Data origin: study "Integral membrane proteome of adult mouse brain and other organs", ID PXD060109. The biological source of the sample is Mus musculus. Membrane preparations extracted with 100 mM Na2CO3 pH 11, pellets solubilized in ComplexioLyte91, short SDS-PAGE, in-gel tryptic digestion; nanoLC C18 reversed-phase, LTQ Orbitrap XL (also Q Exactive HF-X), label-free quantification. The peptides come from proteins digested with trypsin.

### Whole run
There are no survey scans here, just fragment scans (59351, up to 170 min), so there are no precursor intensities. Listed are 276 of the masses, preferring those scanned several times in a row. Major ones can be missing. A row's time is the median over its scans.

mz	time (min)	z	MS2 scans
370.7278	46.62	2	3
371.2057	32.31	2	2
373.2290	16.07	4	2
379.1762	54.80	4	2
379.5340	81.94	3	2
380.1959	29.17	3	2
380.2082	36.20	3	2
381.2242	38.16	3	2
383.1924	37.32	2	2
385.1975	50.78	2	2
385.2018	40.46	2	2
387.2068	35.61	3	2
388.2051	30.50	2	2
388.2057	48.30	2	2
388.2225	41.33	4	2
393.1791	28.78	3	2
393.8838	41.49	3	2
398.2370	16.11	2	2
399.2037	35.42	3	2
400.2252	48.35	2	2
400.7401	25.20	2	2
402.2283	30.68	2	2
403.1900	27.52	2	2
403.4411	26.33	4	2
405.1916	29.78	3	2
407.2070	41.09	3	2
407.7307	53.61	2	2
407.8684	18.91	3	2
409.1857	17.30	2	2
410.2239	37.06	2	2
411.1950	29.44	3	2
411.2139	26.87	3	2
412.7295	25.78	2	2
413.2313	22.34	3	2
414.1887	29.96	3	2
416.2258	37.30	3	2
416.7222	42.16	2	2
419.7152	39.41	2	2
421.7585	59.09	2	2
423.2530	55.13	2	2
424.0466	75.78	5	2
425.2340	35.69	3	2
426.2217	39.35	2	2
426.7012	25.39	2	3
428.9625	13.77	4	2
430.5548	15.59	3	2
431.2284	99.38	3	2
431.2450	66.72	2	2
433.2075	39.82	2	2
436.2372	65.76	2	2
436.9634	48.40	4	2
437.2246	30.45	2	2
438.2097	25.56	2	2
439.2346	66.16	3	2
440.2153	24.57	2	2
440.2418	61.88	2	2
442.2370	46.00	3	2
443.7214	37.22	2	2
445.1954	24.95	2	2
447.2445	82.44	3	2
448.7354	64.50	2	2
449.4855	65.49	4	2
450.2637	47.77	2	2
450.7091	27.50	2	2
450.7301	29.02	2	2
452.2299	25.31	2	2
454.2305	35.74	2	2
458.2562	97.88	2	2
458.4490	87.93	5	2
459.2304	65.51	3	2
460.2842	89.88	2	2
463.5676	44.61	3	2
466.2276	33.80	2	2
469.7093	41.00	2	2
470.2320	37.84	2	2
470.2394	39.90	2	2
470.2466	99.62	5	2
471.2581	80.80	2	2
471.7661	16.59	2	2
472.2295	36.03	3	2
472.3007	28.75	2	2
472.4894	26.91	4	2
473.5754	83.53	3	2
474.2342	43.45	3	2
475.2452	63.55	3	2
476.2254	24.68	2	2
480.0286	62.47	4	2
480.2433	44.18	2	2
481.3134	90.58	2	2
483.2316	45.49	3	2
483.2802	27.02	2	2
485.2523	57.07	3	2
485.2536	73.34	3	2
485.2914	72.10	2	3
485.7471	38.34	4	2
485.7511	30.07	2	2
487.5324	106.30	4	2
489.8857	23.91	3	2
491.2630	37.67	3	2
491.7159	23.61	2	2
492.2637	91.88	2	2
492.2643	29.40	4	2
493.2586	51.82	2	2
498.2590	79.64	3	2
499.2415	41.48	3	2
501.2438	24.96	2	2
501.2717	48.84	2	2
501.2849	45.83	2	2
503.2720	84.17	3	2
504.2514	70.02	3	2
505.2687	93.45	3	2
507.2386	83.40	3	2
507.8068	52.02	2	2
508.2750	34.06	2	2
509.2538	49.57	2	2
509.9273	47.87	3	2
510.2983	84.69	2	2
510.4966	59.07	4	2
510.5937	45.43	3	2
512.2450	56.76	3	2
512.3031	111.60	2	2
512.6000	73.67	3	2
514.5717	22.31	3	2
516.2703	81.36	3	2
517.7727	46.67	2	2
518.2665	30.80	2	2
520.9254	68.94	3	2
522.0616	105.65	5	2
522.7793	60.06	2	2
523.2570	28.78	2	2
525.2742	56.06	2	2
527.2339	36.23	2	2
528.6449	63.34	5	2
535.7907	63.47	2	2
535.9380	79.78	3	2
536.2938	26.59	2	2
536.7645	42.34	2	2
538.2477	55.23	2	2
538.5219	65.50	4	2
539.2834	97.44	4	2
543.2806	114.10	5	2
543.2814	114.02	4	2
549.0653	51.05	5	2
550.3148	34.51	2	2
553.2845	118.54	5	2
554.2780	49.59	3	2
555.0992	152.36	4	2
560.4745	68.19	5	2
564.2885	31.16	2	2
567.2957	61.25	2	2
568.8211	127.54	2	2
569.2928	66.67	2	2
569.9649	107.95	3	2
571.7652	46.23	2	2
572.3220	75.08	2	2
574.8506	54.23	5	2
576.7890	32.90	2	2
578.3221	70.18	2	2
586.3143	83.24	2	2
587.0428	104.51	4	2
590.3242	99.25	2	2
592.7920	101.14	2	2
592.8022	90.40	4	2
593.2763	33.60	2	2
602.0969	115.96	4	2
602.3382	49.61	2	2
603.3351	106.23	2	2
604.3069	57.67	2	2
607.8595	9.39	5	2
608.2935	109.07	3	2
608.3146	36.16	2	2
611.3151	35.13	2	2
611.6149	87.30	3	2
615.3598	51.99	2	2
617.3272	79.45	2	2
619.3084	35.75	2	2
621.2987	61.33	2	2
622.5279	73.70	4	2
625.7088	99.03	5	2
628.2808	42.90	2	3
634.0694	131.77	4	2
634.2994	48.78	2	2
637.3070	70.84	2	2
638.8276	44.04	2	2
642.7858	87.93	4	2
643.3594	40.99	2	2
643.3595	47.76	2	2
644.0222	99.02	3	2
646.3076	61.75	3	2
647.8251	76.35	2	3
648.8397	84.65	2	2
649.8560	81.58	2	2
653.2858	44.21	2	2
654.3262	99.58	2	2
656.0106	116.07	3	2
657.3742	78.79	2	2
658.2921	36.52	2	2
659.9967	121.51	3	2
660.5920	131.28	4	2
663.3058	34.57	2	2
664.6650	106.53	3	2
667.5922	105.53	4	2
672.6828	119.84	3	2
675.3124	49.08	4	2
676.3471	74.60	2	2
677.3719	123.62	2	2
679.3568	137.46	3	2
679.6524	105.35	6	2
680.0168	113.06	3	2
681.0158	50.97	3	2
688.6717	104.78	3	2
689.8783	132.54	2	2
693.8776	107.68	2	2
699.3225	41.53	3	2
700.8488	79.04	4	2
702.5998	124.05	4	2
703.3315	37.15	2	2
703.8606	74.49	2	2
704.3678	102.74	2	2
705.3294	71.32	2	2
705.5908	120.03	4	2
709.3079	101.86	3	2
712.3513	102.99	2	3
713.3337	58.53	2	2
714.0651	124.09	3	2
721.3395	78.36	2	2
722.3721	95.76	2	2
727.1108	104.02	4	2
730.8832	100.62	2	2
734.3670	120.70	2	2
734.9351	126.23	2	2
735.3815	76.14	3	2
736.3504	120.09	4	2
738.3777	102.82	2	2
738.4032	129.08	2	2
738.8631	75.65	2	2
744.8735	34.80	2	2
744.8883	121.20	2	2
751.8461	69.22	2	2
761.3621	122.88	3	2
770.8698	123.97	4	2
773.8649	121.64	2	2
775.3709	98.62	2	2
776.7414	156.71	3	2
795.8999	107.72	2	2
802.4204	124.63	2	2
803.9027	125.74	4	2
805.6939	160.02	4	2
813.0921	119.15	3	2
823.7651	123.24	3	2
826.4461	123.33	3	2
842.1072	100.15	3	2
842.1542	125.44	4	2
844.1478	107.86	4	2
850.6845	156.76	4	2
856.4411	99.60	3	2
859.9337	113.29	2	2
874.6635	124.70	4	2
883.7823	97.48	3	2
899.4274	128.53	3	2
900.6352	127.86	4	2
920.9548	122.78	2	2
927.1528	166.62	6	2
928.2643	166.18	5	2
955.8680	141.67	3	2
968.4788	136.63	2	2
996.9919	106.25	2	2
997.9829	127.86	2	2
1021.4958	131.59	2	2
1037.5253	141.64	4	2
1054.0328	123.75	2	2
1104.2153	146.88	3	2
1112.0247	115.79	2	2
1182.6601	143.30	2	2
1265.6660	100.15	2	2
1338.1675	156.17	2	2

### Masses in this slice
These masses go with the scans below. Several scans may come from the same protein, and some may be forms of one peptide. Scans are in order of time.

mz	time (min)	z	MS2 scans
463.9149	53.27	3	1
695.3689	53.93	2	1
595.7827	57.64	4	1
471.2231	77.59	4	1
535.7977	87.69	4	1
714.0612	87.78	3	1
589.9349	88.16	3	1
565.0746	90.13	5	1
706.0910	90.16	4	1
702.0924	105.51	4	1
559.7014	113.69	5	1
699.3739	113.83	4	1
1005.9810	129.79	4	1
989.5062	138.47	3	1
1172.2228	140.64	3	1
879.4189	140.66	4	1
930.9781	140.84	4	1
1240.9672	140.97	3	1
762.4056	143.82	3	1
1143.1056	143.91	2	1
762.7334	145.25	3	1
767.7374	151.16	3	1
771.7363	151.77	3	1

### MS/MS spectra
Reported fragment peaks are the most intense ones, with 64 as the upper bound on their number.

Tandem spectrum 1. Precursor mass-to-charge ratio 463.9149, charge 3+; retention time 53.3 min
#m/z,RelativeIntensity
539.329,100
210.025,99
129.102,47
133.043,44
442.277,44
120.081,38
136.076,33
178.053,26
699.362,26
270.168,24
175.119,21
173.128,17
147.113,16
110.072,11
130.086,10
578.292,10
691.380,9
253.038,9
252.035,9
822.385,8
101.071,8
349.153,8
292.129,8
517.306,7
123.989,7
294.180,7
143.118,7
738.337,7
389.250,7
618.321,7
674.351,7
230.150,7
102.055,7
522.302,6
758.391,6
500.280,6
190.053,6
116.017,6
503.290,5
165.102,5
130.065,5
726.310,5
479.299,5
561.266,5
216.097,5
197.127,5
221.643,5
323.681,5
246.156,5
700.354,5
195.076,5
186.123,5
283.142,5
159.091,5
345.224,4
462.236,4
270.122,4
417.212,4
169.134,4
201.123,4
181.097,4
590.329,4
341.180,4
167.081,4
Labelled peaks: y1 +R = 175.12 | y2 +A = 246.16 | y3 +V = 345.22 | y4 +P = 442.28 | y4++ = 221.64 | y5 +P = 539.33 | y5++ = 270.17 | y6 +C[Carbamidomethyl] = 699.36 | b2 +TK = 230.15 | b5 +YQG = 578.29 | b6 +I = 691.38 | y5-NH3 = 522.30 | b5-NH3 = 561.27 | b6-NH3 = 674.35 | internal PPV = 294.18 | internal YQG = 349.15 | internal YQGI = 462.24 | Q immonium = 101.07 | C(cam) immonium = 133.04 | Y immonium = 136.08
Ranking:
  TKYQGIC[Carbamidomethyl]PPVAR [98%]

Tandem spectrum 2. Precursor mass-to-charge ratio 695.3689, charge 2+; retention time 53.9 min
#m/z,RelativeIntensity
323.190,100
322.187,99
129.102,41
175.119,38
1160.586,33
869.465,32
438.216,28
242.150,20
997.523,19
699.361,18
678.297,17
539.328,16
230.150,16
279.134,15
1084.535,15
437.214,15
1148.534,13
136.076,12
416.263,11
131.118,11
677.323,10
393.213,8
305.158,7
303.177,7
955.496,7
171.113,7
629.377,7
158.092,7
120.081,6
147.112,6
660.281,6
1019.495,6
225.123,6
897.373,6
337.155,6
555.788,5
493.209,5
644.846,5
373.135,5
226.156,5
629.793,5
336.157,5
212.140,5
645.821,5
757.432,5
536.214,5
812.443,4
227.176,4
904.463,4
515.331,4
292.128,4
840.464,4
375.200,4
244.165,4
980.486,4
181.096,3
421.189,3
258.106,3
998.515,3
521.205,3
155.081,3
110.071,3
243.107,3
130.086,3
The same neutral mass as scan 1, at another charge. Shared peaks include scan 1's b2, y1, y5 and y6.
Labelled peaks: y1 +R = 175.12 | y5 = 539.33 | y6 +C[Carbamidomethyl] = 699.36 | y7 +I = 812.44 | y8 +G = 869.47 | y9 +Q = 997.52 | y10 +Y = 1160.59 | y11++ +K = 644.85 | b2 +TK = 230.15 | b3 +Y = 393.21 | y1-NH3 = 158.09 | b2-H2O = 212.14 | b3-H2O = 375.20 | Y immonium = 136.08
Ranking:
  TKYQGIC[Carbamidomethyl]PPVAR [99%]

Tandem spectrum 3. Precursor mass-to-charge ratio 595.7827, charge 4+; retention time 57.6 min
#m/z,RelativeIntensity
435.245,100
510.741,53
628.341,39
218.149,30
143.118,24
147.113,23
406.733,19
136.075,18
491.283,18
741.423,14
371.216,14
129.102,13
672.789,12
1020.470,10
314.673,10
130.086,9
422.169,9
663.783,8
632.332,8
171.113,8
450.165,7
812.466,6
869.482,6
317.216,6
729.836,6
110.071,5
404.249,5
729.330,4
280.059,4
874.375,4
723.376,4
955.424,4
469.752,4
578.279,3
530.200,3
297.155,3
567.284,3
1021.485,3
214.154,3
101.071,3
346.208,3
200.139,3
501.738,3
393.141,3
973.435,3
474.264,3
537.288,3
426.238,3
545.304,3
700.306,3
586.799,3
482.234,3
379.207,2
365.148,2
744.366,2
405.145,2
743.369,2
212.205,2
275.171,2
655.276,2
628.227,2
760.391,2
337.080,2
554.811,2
Labelled peaks: -
Ranking: unidentified

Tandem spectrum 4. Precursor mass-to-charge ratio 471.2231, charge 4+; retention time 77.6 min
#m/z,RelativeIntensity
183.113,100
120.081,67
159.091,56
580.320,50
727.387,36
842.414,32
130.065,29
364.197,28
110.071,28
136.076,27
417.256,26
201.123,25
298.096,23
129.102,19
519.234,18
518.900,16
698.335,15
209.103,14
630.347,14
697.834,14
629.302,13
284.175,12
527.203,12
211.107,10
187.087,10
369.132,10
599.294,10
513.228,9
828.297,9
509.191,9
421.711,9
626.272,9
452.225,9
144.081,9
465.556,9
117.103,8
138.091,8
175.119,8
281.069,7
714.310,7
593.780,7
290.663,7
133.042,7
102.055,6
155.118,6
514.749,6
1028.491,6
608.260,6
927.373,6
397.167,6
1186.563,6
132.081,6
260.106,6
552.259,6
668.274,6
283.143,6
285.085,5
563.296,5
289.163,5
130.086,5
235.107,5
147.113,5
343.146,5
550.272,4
Labelled peaks: y1 +K = 147.11 | y3 +NR = 417.26 | y4 +Y = 580.32 | y4++ = 290.66 | y5 +F = 727.39 | y5++ = 364.20 | y6 +D = 842.41 | y6++ = 421.71 | y7 +W = 1028.49 | y7++ = 514.75 | y8++ +A = 550.27 | y9 +S = 1186.56 | y9++ = 593.78 | y10++ +A = 629.30 | y11++ +H = 697.83 | y11+++ = 465.56 | y12+++ +C[Carbamidomethyl] = 518.90 | y1-H2O = 129.10 | y1-NH3 = 130.09 | y4-NH3 = 563.30 | b2-H2O = 211.11 | a1 = 102.06 | a2 = 201.12 | internal HA = 209.10 | internal VC[Carbamidomethyl] = 260.11 | internal C[Carbamidomethyl]H = 298.10 | internal C[Carbamidomethyl]HA = 369.13 | internal VC[Carbamidomethyl]H = 397.17 | H immonium = 110.07 | F immonium = 120.08 | C(cam) immonium = 133.04 | Y immonium = 136.08 | W immonium = 159.09 | y12+++ M+1 = 519.23 | y11++ M+1 = 698.34
Ranking:
  EVVC[Carbamidomethyl]HASAWDFYNRK [99%]

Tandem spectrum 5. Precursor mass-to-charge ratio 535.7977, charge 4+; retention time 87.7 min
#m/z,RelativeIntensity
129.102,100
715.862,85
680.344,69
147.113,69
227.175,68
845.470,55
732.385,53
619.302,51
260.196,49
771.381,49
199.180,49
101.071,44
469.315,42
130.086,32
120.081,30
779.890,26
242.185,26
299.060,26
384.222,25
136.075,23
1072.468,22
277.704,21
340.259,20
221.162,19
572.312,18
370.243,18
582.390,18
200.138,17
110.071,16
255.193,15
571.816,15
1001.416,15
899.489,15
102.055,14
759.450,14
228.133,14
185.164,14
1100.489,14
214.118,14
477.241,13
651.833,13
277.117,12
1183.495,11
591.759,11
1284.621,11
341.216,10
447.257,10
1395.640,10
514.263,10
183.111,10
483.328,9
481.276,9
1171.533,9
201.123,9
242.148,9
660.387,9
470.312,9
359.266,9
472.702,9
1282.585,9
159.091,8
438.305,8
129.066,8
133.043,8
Labelled peaks: y1 +K = 147.11 | y2 +L = 260.20 | y3 +V = 359.27 | y7 = 899.49 | y9++ +SR = 571.82 | y10++ +C[Carbamidomethyl] = 651.83 | y11++ +G = 680.34 | y12++ +A = 715.86 | y13++ +Q = 779.89 | b2 +LK = 242.19 | b3 +Q = 370.24 | b4 +V = 469.32 | b5 +L = 582.39 | y1-H2O = 129.10 | y1-NH3 = 130.09 | y13-NH3++ = 771.38 | internal QVL = 341.22 | Q immonium = 101.07 | E immonium = 102.06 | C(cam) immonium = 133.04 | W immonium = 159.09
Ranking:
  LKQVLQAGC[Carbamidomethyl]SRPWQEVLK [99%]

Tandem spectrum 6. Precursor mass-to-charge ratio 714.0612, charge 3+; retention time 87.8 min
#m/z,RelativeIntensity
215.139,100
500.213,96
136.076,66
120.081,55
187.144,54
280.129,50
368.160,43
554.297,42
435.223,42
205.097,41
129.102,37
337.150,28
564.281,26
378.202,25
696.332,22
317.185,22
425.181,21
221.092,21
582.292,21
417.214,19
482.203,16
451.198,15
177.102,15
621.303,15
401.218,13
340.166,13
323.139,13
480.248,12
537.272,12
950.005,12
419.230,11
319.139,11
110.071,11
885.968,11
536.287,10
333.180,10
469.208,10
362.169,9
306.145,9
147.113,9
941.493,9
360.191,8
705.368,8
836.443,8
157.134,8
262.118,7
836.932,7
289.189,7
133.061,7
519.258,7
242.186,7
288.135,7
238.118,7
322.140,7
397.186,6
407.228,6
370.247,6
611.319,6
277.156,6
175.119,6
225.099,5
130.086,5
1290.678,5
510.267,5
Same neutral mass as scan 5, at another charge and at about the same time. Recurring here: scan 5's b2, b3 and y1.
Labelled peaks: y1 +K = 147.11 | y14++ = 836.44 | y15++ +V = 885.97 | y16++ +Q = 950.01 | b2 +LK = 242.19 | b3 +Q = 370.25 | y1-H2O = 129.10 | y1-NH3 = 130.09 | y16-NH3++ = 941.49
Ranking:
  LKQVLQAGC[Carbamidomethyl]SRPWQEVLK [60%]

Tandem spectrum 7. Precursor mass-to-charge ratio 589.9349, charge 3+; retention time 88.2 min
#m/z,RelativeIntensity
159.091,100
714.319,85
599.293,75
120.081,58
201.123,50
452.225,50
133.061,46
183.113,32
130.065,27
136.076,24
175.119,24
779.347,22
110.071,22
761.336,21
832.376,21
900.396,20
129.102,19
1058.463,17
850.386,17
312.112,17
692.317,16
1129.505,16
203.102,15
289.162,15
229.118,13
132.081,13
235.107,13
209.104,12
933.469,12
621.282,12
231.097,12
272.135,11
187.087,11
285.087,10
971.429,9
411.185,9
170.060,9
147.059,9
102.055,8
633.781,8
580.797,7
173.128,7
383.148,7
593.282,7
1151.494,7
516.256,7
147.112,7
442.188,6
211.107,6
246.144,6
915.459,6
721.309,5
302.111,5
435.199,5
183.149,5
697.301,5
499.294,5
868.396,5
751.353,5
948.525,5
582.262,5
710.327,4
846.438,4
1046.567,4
Labelled peaks: y1 +R = 175.12 | y2 +N = 289.16 | y3 +Y = 452.23 | y4 +F = 599.29 | y5 +D = 714.32 | y6 +W = 900.40 | y7 +A = 971.43 | y8 +S = 1058.46 | y9 +A = 1129.51 | y10++ +H = 633.78 | b2 +EV = 229.12 | b6 = 710.33 | b8 +SA = 868.40 | y2-NH3 = 272.14 | y3-NH3 = 435.20 | y4-NH3 = 582.26 | y6-NH3++ = 442.19 | y12-H2O++ = 761.34 | b2-H2O = 211.11 | b5-H2O = 621.28 | b6-H2O = 692.32 | b7-H2O = 779.35 | b8-H2O = 850.39 | b10-H2O = 1151.49 | a1 = 102.06 | a2 = 201.12 | internal HA = 209.10 | internal WD = 302.11 | internal C[Propionamide]H = 312.11 | internal C[Propionamide]HA = 383.15 | H immonium = 110.07 | F immonium = 120.08 | Y immonium = 136.08 | W immonium = 159.09
Ranking:
  EVVC[Propionamide]HASAWDFYNR [75%]

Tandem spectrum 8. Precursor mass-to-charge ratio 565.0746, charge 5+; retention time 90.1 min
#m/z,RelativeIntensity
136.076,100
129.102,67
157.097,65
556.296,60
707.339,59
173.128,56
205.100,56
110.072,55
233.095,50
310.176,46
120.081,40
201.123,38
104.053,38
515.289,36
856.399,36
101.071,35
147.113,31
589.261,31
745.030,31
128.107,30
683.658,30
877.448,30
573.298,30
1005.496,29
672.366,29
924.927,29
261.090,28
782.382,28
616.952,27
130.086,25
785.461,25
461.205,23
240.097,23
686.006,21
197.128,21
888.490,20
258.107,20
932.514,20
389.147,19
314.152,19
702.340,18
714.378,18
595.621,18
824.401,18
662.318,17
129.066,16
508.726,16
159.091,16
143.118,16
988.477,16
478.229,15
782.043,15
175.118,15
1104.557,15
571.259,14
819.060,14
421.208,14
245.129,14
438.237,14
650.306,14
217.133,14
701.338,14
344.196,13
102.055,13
Labelled peaks: y1 +K = 147.11 | y2 +Y = 310.18 | y3 +Q = 438.24 | y5 +YL = 714.38 | y6 +Y = 877.45 | y7 +Q = 1005.50 | y8 +V = 1104.56 | y13++ = 856.40 | y13+++ = 571.26 | y14++ +H = 924.93 | y14+++ = 616.95 | y16+++ +TV = 683.66 | y17+++ +A = 707.34 | y18+++ +L = 745.03 | b2 +VT = 201.12 | b4 +ME = 461.21 | b5 +Q = 589.26 | b6 +L = 702.34 | y1-H2O = 129.10 | y1-NH3 = 130.09 | y3-NH3 = 421.21 | y7-NH3 = 988.48 | y13-CH4SO++ = 824.40 | b3-H2O = 314.15 | a2 = 173.13 | internal TM-CO = 205.10 | internal TM = 233.10 | internal EQ-H2O = 240.10 | internal EQ = 258.11 | internal ME = 261.09 | internal MEQ = 389.15 | Q immonium = 101.07 | E immonium = 102.06 | M immonium = 104.05 | H immonium = 110.07 | Y immonium = 136.08
Ranking:
  VTMEQLATVHHEM[Oxidation]GHVQYYLQYK [99%]

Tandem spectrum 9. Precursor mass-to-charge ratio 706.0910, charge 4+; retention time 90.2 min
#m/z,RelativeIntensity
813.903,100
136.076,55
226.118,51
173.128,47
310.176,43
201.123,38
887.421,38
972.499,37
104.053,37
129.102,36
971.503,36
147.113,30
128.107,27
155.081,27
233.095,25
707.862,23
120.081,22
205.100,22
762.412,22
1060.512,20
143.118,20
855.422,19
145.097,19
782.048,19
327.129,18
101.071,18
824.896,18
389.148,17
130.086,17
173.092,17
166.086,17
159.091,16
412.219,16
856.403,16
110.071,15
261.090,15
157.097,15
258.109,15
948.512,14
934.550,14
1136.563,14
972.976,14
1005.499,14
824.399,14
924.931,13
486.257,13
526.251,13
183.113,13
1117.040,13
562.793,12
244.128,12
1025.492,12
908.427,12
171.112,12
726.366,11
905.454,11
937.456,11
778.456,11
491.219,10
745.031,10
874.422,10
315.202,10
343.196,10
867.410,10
Same neutral mass as scan 8, at another charge and at about the same time. Shared peaks include scan 8's b2, y1, y2, y7, y13++, y14++ and y18+++.
Labelled peaks: y1 +K = 147.11 | y2 +Y = 310.18 | y7 = 1005.50 | y13++ = 856.40 | y14++ +H = 924.93 | y17++ +ATV = 1060.51 | y18++ +L = 1117.04 | y18+++ = 745.03 | b2 +VT = 201.12 | b8 = 874.42 | y1-H2O = 129.10 | y1-NH3 = 130.09 | y13-CH4SO++ = 824.40 | b2-H2O = 183.11 | a2 = 173.13 | internal MEQ = 389.15 | Q immonium = 101.07 | M immonium = 104.05 | H immonium = 110.07 | Y immonium = 136.08 | y13-CH4SO++ M+1 = 824.90
Ranking:
  VTMEQLATVHHEM[Oxidation]GHVQYYLQYK [90%]

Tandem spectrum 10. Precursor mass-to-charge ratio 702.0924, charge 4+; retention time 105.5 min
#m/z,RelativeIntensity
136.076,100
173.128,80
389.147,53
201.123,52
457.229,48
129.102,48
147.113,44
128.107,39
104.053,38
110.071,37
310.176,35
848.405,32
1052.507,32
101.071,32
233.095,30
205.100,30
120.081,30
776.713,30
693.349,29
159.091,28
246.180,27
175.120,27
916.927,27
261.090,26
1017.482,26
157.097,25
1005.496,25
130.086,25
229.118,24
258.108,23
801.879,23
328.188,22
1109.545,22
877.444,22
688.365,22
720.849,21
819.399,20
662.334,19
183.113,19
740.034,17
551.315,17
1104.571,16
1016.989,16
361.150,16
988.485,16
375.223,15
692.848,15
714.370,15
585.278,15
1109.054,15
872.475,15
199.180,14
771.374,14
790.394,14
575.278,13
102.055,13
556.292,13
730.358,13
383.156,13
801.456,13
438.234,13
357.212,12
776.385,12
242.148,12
Relative to scan 9, this peptide measures about 15.99 Da lighter. Recurring here: that scan's b2, y1, y2 and y7. Shifted by that mass, divided by the ion's charge: that scan's y13++ to 848.41, y14++ to 916.93, y17++ to 1052.51, y18++ to 1109.05.
Labelled peaks: y1 +K = 147.11 | y2 +Y = 310.18 | y3 +Q = 438.23 | y4 +L = 551.32 | y6 +YY = 877.44 | y7 +Q = 1005.50 | y8 +V = 1104.57 | y13++ = 848.41 | y14++ +H = 916.93 | y16++ +TV = 1016.99 | y17++ +A = 1052.51 | y18++ +L = 1109.05 | b2 +VT = 201.12 | y1-H2O = 129.10 | y1-NH3 = 130.09 | y7-NH3 = 988.49 | b2-H2O = 183.11 | a2 = 173.13 | internal TM-CO = 205.10 | internal TM = 233.10 | internal QL = 242.15 | internal EQ = 258.11 | internal ME = 261.09 | internal MEQ = 389.15 | Q immonium = 101.07 | E immonium = 102.06 | M immonium = 104.05 | H immonium = 110.07 | Y immonium = 136.08 | y16++ M+1 = 1017.48
Ranking:
  VTMEQLATVHHEMGHVQYYLQYK [99%]

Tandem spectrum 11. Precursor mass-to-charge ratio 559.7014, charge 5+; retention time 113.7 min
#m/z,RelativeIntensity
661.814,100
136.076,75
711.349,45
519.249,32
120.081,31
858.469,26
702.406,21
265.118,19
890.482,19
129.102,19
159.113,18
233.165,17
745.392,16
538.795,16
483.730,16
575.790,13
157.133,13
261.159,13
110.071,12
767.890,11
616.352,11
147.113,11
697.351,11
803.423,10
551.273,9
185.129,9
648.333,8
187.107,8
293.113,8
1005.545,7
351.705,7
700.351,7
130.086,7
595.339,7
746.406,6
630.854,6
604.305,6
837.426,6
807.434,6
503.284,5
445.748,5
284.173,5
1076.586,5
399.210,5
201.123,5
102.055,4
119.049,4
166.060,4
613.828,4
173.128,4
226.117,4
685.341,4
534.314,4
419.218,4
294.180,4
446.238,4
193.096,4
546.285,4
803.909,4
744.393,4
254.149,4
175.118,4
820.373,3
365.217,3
Labelled peaks: y1 +K = 147.11 | y2 +H = 284.17 | y4 +HL = 534.31 | y6 +PA = 702.41 | y6++ = 351.71 | y8 +ST = 890.48 | y8++ = 445.75 | y10 +SV = 1076.59 | y10++ = 538.80 | y11++ +L = 595.34 | y12++ +A = 630.85 | b4 = 399.21 | b7 +PGF = 700.35 | b9++ +HE = 483.73 | b10++ +A = 519.25 | b11++ +I = 575.79 | b12++ +G = 604.31 | b13++ +D = 661.81 | b14++ +V = 711.35 | b15++ +L = 767.89 | y1-H2O = 129.10 | y1-NH3 = 130.09 | internal AI-CO = 157.13 | internal SV-CO = 159.11 | internal LS-CO = 173.13 | internal AI = 185.13 | internal SV = 187.11 | internal LS = 201.12 | E immonium = 102.06 | H immonium = 110.07 | F immonium = 120.08
Ranking:
  RGANPGFHEAIGDVLALSVSTPAHLHK [99%]

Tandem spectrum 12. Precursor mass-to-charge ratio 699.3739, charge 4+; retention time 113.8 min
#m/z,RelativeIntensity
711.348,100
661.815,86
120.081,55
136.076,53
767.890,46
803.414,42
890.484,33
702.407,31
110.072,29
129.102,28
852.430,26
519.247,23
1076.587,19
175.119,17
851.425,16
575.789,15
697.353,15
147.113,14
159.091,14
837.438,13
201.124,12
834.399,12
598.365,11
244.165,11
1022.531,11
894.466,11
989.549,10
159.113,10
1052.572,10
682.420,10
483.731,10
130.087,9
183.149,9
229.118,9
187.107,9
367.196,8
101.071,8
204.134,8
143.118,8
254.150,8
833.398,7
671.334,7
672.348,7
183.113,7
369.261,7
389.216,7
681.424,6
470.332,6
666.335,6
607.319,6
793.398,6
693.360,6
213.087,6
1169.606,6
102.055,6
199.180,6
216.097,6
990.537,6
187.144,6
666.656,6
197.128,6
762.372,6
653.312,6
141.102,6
The same neutral mass as scan 11, at another charge and at about the same time. Recurring here: scan 11's b11++, b13++, b14++, b15++, y1, y6, y8 and y10.
Labelled peaks: y1 +K = 147.11 | y6 = 702.41 | y8 +ST = 890.48 | y9 +V = 989.55 | y10 +S = 1076.59 | y24+++ = 837.44 | b9++ = 483.73 | b10++ +A = 519.25 | b11++ +I = 575.79 | b13++ +GD = 661.82 | b14++ +V = 711.35 | b15++ +L = 767.89 | b16++ +A = 803.41 | y1-H2O = 129.10 | y1-NH3 = 130.09 | b17-NH3++ = 851.43 | b18-H2O++ = 894.47 | internal SV-CO = 159.11 | internal LS-H2O = 183.11 | internal SV = 187.11 | internal LS = 201.12 | E immonium = 102.06 | H immonium = 110.07 | F immonium = 120.08
Ranking:
  RGANPGFHEAIGDVLALSVSTPAHLHK [99%]

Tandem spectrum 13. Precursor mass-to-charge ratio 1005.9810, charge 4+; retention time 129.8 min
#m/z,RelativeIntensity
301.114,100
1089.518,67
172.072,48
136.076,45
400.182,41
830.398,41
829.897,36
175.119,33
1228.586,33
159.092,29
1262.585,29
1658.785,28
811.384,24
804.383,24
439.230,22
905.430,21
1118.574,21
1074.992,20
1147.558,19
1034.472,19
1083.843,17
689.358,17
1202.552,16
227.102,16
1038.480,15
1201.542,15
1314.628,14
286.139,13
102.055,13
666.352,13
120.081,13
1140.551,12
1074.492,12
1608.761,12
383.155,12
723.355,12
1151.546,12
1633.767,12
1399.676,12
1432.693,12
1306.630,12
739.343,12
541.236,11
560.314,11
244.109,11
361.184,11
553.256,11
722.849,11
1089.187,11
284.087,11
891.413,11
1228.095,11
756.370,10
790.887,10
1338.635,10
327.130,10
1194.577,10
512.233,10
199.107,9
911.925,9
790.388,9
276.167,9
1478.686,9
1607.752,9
Labelled peaks: y1 +R = 175.12 | y3 +AD = 361.18 | y5 +AK = 560.31 | y6 +E = 689.36 | y7 +D = 804.38 | y8 +T = 905.43 | y9 +E = 1034.47 | y10 +L = 1147.56 | y11 +D = 1262.59 | y13 +GI = 1432.69 | y15 +PE = 1658.79 | y15++ = 829.90 | y19++ = 1074.49 | y22++ +PPL = 1228.10 | y28+++ = 1089.19 | b2 +NG = 172.07 | b3 +E = 301.11 | b4 +V = 400.18 | b7 +LGW = 756.37 | b3-NH3 = 284.09 | b4-NH3 = 383.16 | b6-NH3 = 553.26 | b7-NH3 = 739.34 | internal PE-CO = 199.11 | internal PE = 227.10 | internal GW = 244.11 | internal GEV = 286.14 | internal PDN = 327.13 | internal PEGID = 512.23 | internal PENQWR = 811.38 | E immonium = 102.06 | Y immonium = 136.08 | W immonium = 159.09 | y15++ M+1 = 830.40 | y19++ M+1 = 1074.99
Ranking:
  NGEVLGWPENQWRPPLPDNYPEGIDLETDEAKADR [99%]

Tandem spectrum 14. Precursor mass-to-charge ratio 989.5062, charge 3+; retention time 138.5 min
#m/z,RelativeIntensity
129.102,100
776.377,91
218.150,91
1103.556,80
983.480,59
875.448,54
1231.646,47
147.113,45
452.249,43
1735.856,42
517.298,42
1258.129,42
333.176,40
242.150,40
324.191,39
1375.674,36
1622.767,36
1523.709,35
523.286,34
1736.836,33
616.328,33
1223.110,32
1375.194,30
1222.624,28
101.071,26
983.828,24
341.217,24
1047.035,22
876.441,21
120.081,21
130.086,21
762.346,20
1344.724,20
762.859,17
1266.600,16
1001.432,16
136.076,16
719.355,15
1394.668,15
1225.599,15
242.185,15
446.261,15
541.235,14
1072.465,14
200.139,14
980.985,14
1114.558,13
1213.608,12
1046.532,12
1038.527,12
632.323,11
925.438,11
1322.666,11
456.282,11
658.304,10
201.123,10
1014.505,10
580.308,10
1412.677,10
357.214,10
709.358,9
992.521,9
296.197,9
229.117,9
Labelled peaks: y1 +K = 147.11 | y2 +A = 218.15 | y3 +D = 333.18 | y4 +L = 446.26 | y5 +A = 517.30 | y6 +D = 632.32 | y7 +S = 719.36 | y8 +G = 776.38 | y9 +V = 875.45 | y11 +DL = 1103.56 | y12 +K = 1231.65 | y12++ = 616.33 | y13 +L = 1344.72 | y18++ = 992.52 | y22++ = 1222.62 | y23++ +A = 1258.13 | b3 +[Gln->pyro-Glu]-QVL = 324.19 | b4 +Q = 452.25 | b5 +A = 523.29 | b6 +G = 580.31 | b9 +C[Carbamidomethyl]SR = 983.48 | b11 +PW = 1266.60 | b12 +Q = 1394.67 | b13 +E = 1523.71 | b14 +V = 1622.77 | b15 +L = 1735.86 | b18++ +KDL = 1046.53 | b22++ = 1225.60 | b25++ +ALD = 1375.19 | y1-H2O = 129.10 | y1-NH3 = 130.09 | y2-H2O = 200.14 | y2-NH3 = 201.12 | y22-H2O++ = 1213.61 | b17-H2O++ = 980.99 | a3 = 296.20 | prec-NH3+++ = 983.83 | internal EV = 229.12 | internal LQ = 242.15 | internal LK = 242.19 | internal VLQ = 341.22 | internal LKD = 357.21 | internal VLKD = 456.28 | Q immonium = 101.07 | b18++ M+1 = 1047.04
Ranking:
  [Gln->pyro-Glu]-QVLQAGC[Carbamidomethyl]SRPWQEVLKDLVGSDALDAK [99%]

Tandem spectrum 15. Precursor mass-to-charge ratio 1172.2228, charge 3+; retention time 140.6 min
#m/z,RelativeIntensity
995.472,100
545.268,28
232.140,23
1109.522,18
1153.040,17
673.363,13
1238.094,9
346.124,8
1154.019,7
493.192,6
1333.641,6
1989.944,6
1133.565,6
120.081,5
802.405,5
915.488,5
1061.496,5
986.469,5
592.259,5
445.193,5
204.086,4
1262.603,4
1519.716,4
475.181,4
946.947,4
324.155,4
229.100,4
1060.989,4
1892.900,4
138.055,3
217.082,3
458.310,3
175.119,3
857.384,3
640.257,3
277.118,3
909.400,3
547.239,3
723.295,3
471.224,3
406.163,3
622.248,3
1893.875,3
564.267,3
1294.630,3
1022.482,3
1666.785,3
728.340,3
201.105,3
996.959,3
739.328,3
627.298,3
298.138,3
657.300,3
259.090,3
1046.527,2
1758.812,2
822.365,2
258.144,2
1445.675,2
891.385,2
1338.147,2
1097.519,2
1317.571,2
Labelled peaks: y1 +R = 175.12 | y2 +G = 232.14 | y5 +PTD = 545.27 | y6 +K = 673.36 | y7 +E = 802.41 | y8 +L = 915.49 | y9 +M = 1046.53 | y10 +S = 1133.57 | y11 +E = 1262.60 | y12 +A = 1333.64 | y13 +W = 1519.72 | y14 +F = 1666.79 | y16 +PE = 1892.90 | y16++ = 946.95 | y17 +P = 1989.94 | y17++ = 995.47 | y18++ +M = 1060.99 | y19++ +P = 1109.52 | y20++ +S = 1153.04 | y22++ +GL = 1238.09 | y23++ +L = 1294.63 | y24++ +S = 1338.15 | b4 = 445.19 | b5 +F = 592.26 | b6 +F = 739.33 | b10 = 1097.52 | y17-H2O++ = 986.47 | b3-H2O = 298.14 | b7-H2O = 822.37 | b8-H2O = 909.40 | b9-H2O = 1022.48 | a5 = 564.27 | internal PM-CO = 201.11 | internal SE = 217.08 | internal PM = 229.10 | internal EK = 258.14 | internal EF = 277.12 | internal PPE = 324.16 | internal SEE = 346.12 | internal EEF = 406.16 | internal PPEF = 471.22 | internal SEEF = 493.19 | internal PPEFW = 657.30 | internal PPEFWA = 728.34 | F immonium = 120.08 | y18++ M+1 = 1061.50
Ranking:
  VSEEFFTSLGLSPMPPEFWAESMLEKPTDGR [99%]

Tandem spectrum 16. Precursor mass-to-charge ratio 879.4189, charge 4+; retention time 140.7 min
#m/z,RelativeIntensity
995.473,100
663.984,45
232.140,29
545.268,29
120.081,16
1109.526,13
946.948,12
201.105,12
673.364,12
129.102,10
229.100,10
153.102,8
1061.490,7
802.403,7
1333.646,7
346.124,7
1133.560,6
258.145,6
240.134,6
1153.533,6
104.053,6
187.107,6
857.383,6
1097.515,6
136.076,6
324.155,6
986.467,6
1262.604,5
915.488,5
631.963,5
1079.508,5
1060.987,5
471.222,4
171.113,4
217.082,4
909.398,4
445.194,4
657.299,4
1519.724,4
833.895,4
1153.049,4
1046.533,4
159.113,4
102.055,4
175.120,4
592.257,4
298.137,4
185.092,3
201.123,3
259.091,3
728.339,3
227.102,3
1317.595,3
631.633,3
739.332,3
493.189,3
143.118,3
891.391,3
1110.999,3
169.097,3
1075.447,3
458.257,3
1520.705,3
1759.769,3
The same neutral mass as scan 15, in a different charge state and at about the same time. The peaks in common include scan 15's y11, y12, y13, y16++, y17++, y18++, y19++ and y20++.
Labelled peaks: y1 +R = 175.12 | y2 +G = 232.14 | y5 +PTD = 545.27 | y6 +K = 673.36 | y7 +E = 802.40 | y8 +L = 915.49 | y9 +M = 1046.53 | y10 +S = 1133.56 | y11 +E = 1262.60 | y12 +A = 1333.65 | y13 +W = 1519.72 | y14++ +F = 833.90 | y16++ +PE = 946.95 | y16+++ = 631.63 | y17++ +P = 995.47 | y17+++ = 663.98 | y18++ +M = 1060.99 | y19++ +P = 1109.53 | y20++ +S = 1153.05 | b2 +VS = 187.11 | b4 +EE = 445.19 | b5 +F = 592.26 | b6 +F = 739.33 | b10 = 1097.52 | y17-H2O++ = 986.47 | b2-H2O = 169.10 | b3-H2O = 298.14 | b8-H2O = 909.40 | b10-H2O = 1079.51 | a2 = 159.11 | internal LG-CO = 143.12 | internal LG = 171.11 | internal SP = 185.09 | internal PM-CO = 201.11 | internal SL = 201.12 | internal SE = 217.08 | internal PE = 227.10 | internal PM = 229.10 | internal EK-H2O = 240.13 | internal EK = 258.15 | internal EE = 259.09 | internal PPE = 324.16 | internal SEE = 346.12 | internal PPEF = 471.22 | internal SEEF = 493.19 | internal PPEFW = 657.30 | internal PPEFWA = 728.34 | E immonium = 102.06 | M immonium = 104.05 | F immonium = 120.08 | y16+++ M+1 = 631.96 | y18++ M+1 = 1061.49
Ranking:
  VSEEFFTSLGLSPMPPEFWAESMLEKPTDGR [99%]

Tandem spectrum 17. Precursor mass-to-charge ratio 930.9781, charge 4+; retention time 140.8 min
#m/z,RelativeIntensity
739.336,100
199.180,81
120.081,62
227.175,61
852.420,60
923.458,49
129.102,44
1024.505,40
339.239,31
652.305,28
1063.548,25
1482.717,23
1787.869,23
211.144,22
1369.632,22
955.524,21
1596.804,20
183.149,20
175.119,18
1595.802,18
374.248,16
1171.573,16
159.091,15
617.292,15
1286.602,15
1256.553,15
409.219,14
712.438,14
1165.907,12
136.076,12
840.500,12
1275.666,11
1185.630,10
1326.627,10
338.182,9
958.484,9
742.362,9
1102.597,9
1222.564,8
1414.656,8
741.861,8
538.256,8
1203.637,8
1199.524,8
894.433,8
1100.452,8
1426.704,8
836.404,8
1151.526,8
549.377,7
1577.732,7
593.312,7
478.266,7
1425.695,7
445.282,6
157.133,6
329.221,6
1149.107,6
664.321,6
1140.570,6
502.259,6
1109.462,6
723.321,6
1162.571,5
Labelled peaks: y1 +R = 175.12 | y2 +Y = 338.18 | y3 +A = 409.22 | y4 +E = 538.26 | y5 +N = 652.31 | y6 +S = 739.34 | y7 +I = 852.42 | y8 +A = 923.46 | y9 +T = 1024.51 | y10 +F = 1171.57 | y11 +D = 1286.60 | y12 +Q = 1414.66 | y13 +Y = 1577.73 | y15 +PL = 1787.87 | y15++ = 894.43 | y16++ +K = 958.48 | y18++ +PL = 1063.55 | b2 +LL = 227.18 | b4 +FA = 445.28 | b9 = 1140.57 | b11 +DA = 1326.63 | b12 +V = 1425.70 | b13 +G = 1482.72 | b13++ = 741.86 | b14 +I = 1595.80 | b22++ = 1275.67 | a2 = 199.18 | internal IP-CO = 183.15 | internal IP = 211.14 | internal PLK = 339.24 | internal PLKPL = 549.38 | internal PLYQD = 617.29 | internal PLKPLY = 712.44 | F immonium = 120.08 | Y immonium = 136.08 | W immonium = 159.09 | b13++ M+1 = 742.36 | b12 M+1 = 1426.70 | b14 M+1 = 1596.80
Ranking:
  LLFAWEGWHDAVGIPLKPLYQDFTAISNEAYR [99%]

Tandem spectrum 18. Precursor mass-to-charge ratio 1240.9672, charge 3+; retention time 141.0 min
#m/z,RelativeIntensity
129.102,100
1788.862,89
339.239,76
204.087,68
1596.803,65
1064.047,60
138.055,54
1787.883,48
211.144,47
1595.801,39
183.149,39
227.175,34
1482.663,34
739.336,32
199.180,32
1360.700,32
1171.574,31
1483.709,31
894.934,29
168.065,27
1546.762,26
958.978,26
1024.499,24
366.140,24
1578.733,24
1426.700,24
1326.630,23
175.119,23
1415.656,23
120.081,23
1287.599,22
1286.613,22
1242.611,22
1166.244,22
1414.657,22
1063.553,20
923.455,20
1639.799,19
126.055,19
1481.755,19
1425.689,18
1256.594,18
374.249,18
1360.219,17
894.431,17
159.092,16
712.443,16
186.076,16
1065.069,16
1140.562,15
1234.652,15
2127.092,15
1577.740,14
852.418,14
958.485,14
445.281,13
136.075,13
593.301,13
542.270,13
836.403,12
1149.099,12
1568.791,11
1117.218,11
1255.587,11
Same neutral mass as scan 17, in a different charge state and at about the same time. Recurring here: scan 17's y10, y11, y12, y13, y15, y15++, y16++ and y18++.
Labelled peaks: y1 +R = 175.12 | y6 = 739.34 | y7 +I = 852.42 | y8 +A = 923.46 | y9 +T = 1024.50 | y10 +F = 1171.57 | y11 +D = 1286.61 | y12 +Q = 1414.66 | y13 +Y = 1577.74 | y15 +PL = 1787.88 | y15++ = 894.43 | y16++ +K = 958.49 | y18++ +PL = 1063.55 | b2 +LL = 227.18 | b3 +F = 374.25 | b4 +A = 445.28 | b9 = 1140.56 | b10 +D = 1255.59 | b11 +A = 1326.63 | b12 +V = 1425.69 | b14 +GI = 1595.80 | a2 = 199.18 | internal PLK = 339.24 | internal PLKPLY = 712.44 | F immonium = 120.08 | Y immonium = 136.08 | W immonium = 159.09 | y15++ M+1 = 894.93 | y12 M+1 = 1415.66 | b12 M+1 = 1426.70 | y13 M+1 = 1578.73 | b14 M+1 = 1596.80
Ranking:
  LLFAWEGWHDAVGIPLKPLYQDFTAISNEAYR [99%]

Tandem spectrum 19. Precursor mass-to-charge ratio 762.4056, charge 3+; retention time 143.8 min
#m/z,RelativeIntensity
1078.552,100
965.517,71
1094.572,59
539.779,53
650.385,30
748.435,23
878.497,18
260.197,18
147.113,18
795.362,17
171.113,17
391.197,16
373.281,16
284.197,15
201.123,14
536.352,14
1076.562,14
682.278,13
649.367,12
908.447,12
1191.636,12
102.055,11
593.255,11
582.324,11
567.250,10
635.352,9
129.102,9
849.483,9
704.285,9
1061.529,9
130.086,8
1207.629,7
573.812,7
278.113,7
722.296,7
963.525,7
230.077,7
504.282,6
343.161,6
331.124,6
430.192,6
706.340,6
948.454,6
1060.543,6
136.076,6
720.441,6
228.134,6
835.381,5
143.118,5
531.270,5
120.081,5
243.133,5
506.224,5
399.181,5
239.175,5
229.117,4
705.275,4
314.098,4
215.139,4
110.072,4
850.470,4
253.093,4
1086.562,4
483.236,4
Labelled peaks: y1 +K = 147.11 | y2 +L = 260.20 | y3 +L = 373.28 | y5 +NY = 650.39 | y7 +DI = 878.50 | y9 +ES = 1094.57 | y19++ = 1086.56 | b2 +IG = 171.11 | b3 +L = 284.20 | b6 +LDH = 649.37 | b7 +V = 748.44 | b8 +T = 849.48 | b9 +N = 963.53 | b10 +D = 1078.55 | b10++ = 539.78 | b11 +I = 1191.64 | y1-H2O = 129.10 | y1-NH3 = 130.09 | y9-H2O = 1076.56 | b10-H2O = 1060.54 | b10-NH3 = 1061.53 | b10-NH3++ = 531.27 | b17-NH3++ = 948.45 | a2 = 143.12 | a7 = 720.44 | internal VT = 201.12 | internal IE-CO = 215.14 | internal IN = 228.13 | internal LD = 229.12 | internal ND = 230.08 | internal IE = 243.13 | internal DH = 253.09 | internal NY = 278.11 | internal TND = 331.12 | internal NDI = 343.16 | internal INY = 391.20 | internal VTND = 430.19 | internal INYL = 504.28 | internal DINY = 506.22 | E immonium = 102.06 | H immonium = 110.07 | Y immonium = 136.08
Ranking:
  IGLLDHVTNDIESDINYLLK [99%]

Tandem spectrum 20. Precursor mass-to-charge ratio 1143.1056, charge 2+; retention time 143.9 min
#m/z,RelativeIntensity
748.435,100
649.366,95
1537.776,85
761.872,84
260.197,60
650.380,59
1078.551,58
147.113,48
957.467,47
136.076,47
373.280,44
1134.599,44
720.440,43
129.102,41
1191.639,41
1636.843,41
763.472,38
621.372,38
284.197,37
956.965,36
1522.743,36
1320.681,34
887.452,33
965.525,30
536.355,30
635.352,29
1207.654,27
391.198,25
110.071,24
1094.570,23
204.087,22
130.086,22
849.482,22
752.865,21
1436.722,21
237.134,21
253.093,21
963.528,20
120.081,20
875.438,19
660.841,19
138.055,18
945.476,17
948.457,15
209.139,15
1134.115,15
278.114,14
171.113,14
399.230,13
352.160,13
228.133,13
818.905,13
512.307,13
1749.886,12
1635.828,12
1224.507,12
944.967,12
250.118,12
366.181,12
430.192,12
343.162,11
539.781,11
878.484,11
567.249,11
Same neutral mass as scan 19, in a different charge state and at about the same time. Shared peaks include that scan's b10++, b11, y1, y2, y3, y5, y7 and y9.
Labelled peaks: y1 +K = 147.11 | y2 +L = 260.20 | y3 +L = 373.28 | y5 +NY = 650.38 | y6 +I = 763.47 | y7 +D = 878.48 | y8 +S = 965.53 | y9 +E = 1094.57 | y10 +I = 1207.65 | y12 +ND = 1436.72 | y13 +T = 1537.78 | y14 +V = 1636.84 | y15++ +H = 887.45 | y16++ +D = 944.97 | b2 +IG = 171.11 | b3 +L = 284.20 | b5 +LD = 512.31 | b6 +H = 649.37 | b7 +V = 748.44 | b8 +T = 849.48 | b9 +N = 963.53 | b10 +D = 1078.55 | b10++ = 539.78 | b11 +I = 1191.64 | b12 +E = 1320.68 | b12++ = 660.84 | b14 +SD = 1522.74 | b14++ = 761.87 | b15 +I = 1635.83 | b16 +N = 1749.89 | b16++ = 875.44 | b17++ +Y = 956.97 | y1-H2O = 129.10 | y1-NH3 = 130.09 | b14-H2O++ = 752.87 | b17-NH3++ = 948.46 | a6 = 621.37 | a7 = 720.44 | prec-NH3++ = 1134.60 | internal HV-CO = 209.14 | internal IN = 228.13 | internal HV = 237.13 | internal NY-CO = 250.12 | internal DH = 253.09 | internal NY = 278.11 | internal NDI = 343.16 | internal DHV = 352.16 | internal INY = 391.20 | internal VTND = 430.19 | H immonium = 110.07 | Y immonium = 136.08 | y16++ M+1 = 945.48 | b17++ M+1 = 957.47
Ranking:
  IGLLDHVTNDIESDINYLLK [99%]

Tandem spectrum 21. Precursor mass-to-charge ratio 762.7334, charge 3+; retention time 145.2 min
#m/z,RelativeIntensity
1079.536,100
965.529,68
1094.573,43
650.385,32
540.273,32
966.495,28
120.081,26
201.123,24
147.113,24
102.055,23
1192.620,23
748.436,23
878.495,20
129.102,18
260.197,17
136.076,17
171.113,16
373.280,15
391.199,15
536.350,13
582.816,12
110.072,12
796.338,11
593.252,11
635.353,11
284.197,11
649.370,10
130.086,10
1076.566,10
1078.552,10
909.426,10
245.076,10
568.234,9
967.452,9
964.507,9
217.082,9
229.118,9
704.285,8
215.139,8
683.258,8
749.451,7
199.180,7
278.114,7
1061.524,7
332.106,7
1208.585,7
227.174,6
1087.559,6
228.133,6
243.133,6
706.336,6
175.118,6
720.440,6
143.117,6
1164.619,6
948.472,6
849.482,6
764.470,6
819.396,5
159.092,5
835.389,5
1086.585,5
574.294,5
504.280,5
Against scan 20, this peptide measures about 0.98 Da heavier. Recurring here: that scan's b8, y1, y2, y3, y5, y7, y8 and y9. Moved by the same mass, divided by the ion's charge: scan 20's b9 to 964.51, b10 to 1079.54, b10++ to 540.27, b11 to 1192.62.
Labelled peaks: y1 +K = 147.11 | y2 +L = 260.20 | y3 +L = 373.28 | y5 +NY = 650.39 | y7 +DI = 878.50 | y8 +S = 965.53 | y9 +E = 1094.57 | b2 +IG = 171.11 | b3 +L = 284.20 | b6 +LDH = 649.37 | b7 +V = 748.44 | b8 +T = 849.48 | b9 +N[Deamidated] = 964.51 | b10 +D = 1079.54 | b10++ = 540.27 | b11 +I = 1192.62 | y1-H2O = 129.10 | y1-NH3 = 130.09 | y9-H2O = 1076.57 | b10-H2O = 1061.52 | a2 = 143.12 | a7 = 720.44 | a11 = 1164.62 | internal LL-CO = 199.18 | internal VT = 201.12 | internal IE-CO = 215.14 | internal TN[Deamidated] = 217.08 | internal LL = 227.17 | internal IN = 228.13 | internal LD = 229.12 | internal IE = 243.13 | internal NY = 278.11 | internal TN[Deamidated]D = 332.11 | internal INY = 391.20 | internal INYL = 504.28 | E immonium = 102.06 | H immonium = 110.07 | Y immonium = 136.08
Ranking:
  IGLLDHVTN[Deamidated]DIESDINYLLK [99%]

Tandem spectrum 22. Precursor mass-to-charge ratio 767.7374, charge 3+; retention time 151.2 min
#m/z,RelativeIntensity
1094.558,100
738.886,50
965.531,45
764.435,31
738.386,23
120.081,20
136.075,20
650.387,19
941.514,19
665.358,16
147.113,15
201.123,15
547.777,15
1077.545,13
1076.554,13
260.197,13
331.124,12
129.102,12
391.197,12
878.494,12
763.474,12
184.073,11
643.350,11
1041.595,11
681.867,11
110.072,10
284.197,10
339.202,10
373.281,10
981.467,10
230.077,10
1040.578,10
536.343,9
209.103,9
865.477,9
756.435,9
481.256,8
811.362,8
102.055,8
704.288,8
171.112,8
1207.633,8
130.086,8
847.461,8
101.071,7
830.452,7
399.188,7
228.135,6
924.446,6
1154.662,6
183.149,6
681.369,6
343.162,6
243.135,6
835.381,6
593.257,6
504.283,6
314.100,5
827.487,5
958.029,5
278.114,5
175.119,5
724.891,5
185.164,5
Compared with scan 20, this peptide measures about 15.99 Da heavier. Shared peaks include scan 20's b3, y1, y2, y3, y5, y6, y7 and y8. Shifted by that mass, divided by the ion's charge: that scan's b6 to 665.36, b7 to 764.44, b8 to 865.48, b10 to 1094.56, b10++ to 547.78.
Labelled peaks: y1 +K = 147.11 | y2 +L = 260.20 | y3 +L = 373.28 | y4 +Y = 536.34 | y5 +N = 650.39 | y6 +I = 763.47 | y7 +D = 878.49 | y8 +S = 965.53 | b2 +IG = 171.11 | b3 +L = 284.20 | b6 +LDH[Oxidation] = 665.36 | b7 +V = 764.44 | b8 +T = 865.48 | b10 +ND = 1094.56 | b10++ = 547.78 | b11 +I = 1207.63 | y1-H2O = 129.10 | y1-NH3 = 130.09 | y9-NH3 = 1077.55 | b8-H2O = 847.46 | b9-H2O++ = 481.26 | internal VT = 201.12 | internal IN = 228.14 | internal ND = 230.08 | internal IE = 243.14 | internal NY = 278.11 | internal TND = 331.12 | internal NDI = 343.16 | internal INY = 391.20 | internal INYL = 504.28 | E immonium = 102.06 | H immonium = 110.07 | Y immonium = 136.08
Ranking:
  IGLLDH[Oxidation]VTNDIESDINYLLK [70%]

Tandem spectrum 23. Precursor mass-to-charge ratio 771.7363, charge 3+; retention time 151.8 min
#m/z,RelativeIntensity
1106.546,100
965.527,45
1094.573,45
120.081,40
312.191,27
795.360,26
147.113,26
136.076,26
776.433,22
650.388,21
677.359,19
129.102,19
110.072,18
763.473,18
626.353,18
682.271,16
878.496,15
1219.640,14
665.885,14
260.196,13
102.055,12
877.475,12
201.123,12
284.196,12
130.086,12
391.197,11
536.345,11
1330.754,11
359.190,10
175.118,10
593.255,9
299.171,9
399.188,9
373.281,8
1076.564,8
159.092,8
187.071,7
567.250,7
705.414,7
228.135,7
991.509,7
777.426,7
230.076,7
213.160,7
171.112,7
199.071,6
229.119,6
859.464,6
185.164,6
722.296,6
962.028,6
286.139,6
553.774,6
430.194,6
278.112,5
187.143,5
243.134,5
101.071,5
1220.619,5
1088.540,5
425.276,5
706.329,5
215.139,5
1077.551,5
Relative to scan 20, the neutral mass is about 27.99 Da heavier. Recurring here: scan 20's y1, y2, y3, y5, y6, y7, y8 and y9. Moved by the same mass: that scan's b3 to 312.19, b6 to 677.36, b7 to 776.43, b8 to 877.48, b9 to 991.51.
Labelled peaks: y1 +K = 147.11 | y2 +L = 260.20 | y3 +L = 373.28 | y3++ = 187.14 | y4 +Y = 536.35 | y5 +N = 650.39 | y6 +I = 763.47 | y7 +D = 878.50 | y8 +S = 965.53 | y9 +E = 1094.57 | b3 +[Formyl]-IGL = 312.19 | b4 +L = 425.28 | b6 +DH = 677.36 | b7 +V = 776.43 | b8 +T = 877.48 | b9 +N = 991.51 | b10 +D = 1106.55 | b10++ = 553.77 | b11 +I = 1219.64 | y1-H2O = 129.10 | y1-NH3 = 130.09 | y9-H2O = 1076.56 | y9-NH3 = 1077.55 | b8-H2O = 859.46 | b10-H2O = 1088.54 | a2 = 171.11 | a3 = 284.20 | internal VT = 201.12 | internal IE-CO = 215.14 | internal IN = 228.14 | internal LD = 229.12 | internal ND = 230.08 | internal IE = 243.13 | internal NY = 278.11 | internal INY = 391.20 | internal VTND = 430.19 | E immonium = 102.06 | H immonium = 110.07 | Y immonium = 136.08
Ranking:
  [Formyl]-IGLLDHVTNDIESDINYLLK [55%]

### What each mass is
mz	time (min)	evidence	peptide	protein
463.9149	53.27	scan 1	TKYQGIC[Carbamidomethyl]PPVAR	Ace
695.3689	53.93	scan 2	TKYQGIC[Carbamidomethyl]PPVAR	Ace
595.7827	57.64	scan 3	unlabelled	-
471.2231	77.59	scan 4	EVVC[Carbamidomethyl]HASAWDFYNRK	Ace
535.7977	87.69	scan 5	LKQVLQAGC[Carbamidomethyl]SRPWQEVLK	Ace
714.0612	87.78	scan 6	LKQVLQAGC[Carbamidomethyl]SRPWQEVLK (uncertain)	Ace, if the peptide is right
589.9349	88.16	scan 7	EVVC[Propionamide]HASAWDFYNR (uncertain)	Ace, if the peptide is right
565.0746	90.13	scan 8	VTMEQLATVHHEM[Oxidation]GHVQYYLQYK	Ace
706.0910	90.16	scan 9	VTMEQLATVHHEM[Oxidation]GHVQYYLQYK	Ace
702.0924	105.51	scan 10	VTMEQLATVHHEMGHVQYYLQYK	Ace
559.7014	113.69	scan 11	RGANPGFHEAIGDVLALSVSTPAHLHK	Ace
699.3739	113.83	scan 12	RGANPGFHEAIGDVLALSVSTPAHLHK	Ace
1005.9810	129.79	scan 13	NGEVLGWPENQWRPPLPDNYPEGIDLETDEAKADR	Ace
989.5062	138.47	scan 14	[Gln->pyro-Glu]-QVLQAGC[Carbamidomethyl]SRPWQEVLKDLVGSDALDAK	Ace
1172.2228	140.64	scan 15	VSEEFFTSLGLSPMPPEFWAESMLEKPTDGR	Ace
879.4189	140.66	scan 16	VSEEFFTSLGLSPMPPEFWAESMLEKPTDGR	Ace
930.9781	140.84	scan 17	LLFAWEGWHDAVGIPLKPLYQDFTAISNEAYR	Ace
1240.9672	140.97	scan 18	LLFAWEGWHDAVGIPLKPLYQDFTAISNEAYR	Ace
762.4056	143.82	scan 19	IGLLDHVTNDIESDINYLLK	Ace
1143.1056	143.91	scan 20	IGLLDHVTNDIESDINYLLK	Ace
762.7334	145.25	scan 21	IGLLDHVTN[Deamidated]DIESDINYLLK	Ace
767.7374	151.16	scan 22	IGLLDH[Oxidation]VTNDIESDINYLLK (uncertain)	Ace, if the peptide is right
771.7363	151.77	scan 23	[Formyl]-IGLLDHVTNDIESDINYLLK (uncertain)	Ace, if the peptide is right

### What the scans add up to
- Scans 1, 2, 4, 5, 8, 9, 10, 11, 12, 13, 14, 15, 16, 17, 18, 19, 20 and 21: 10 peptides of Angiotensin-converting enzyme (Ace, P09470). These scans cover residues 190-221, 330-375, 385-407, 415-461, 502-513, 574-602 and 622-656 of its 1312 residues. Scans 6, 7, 22 and 23 may belong here too.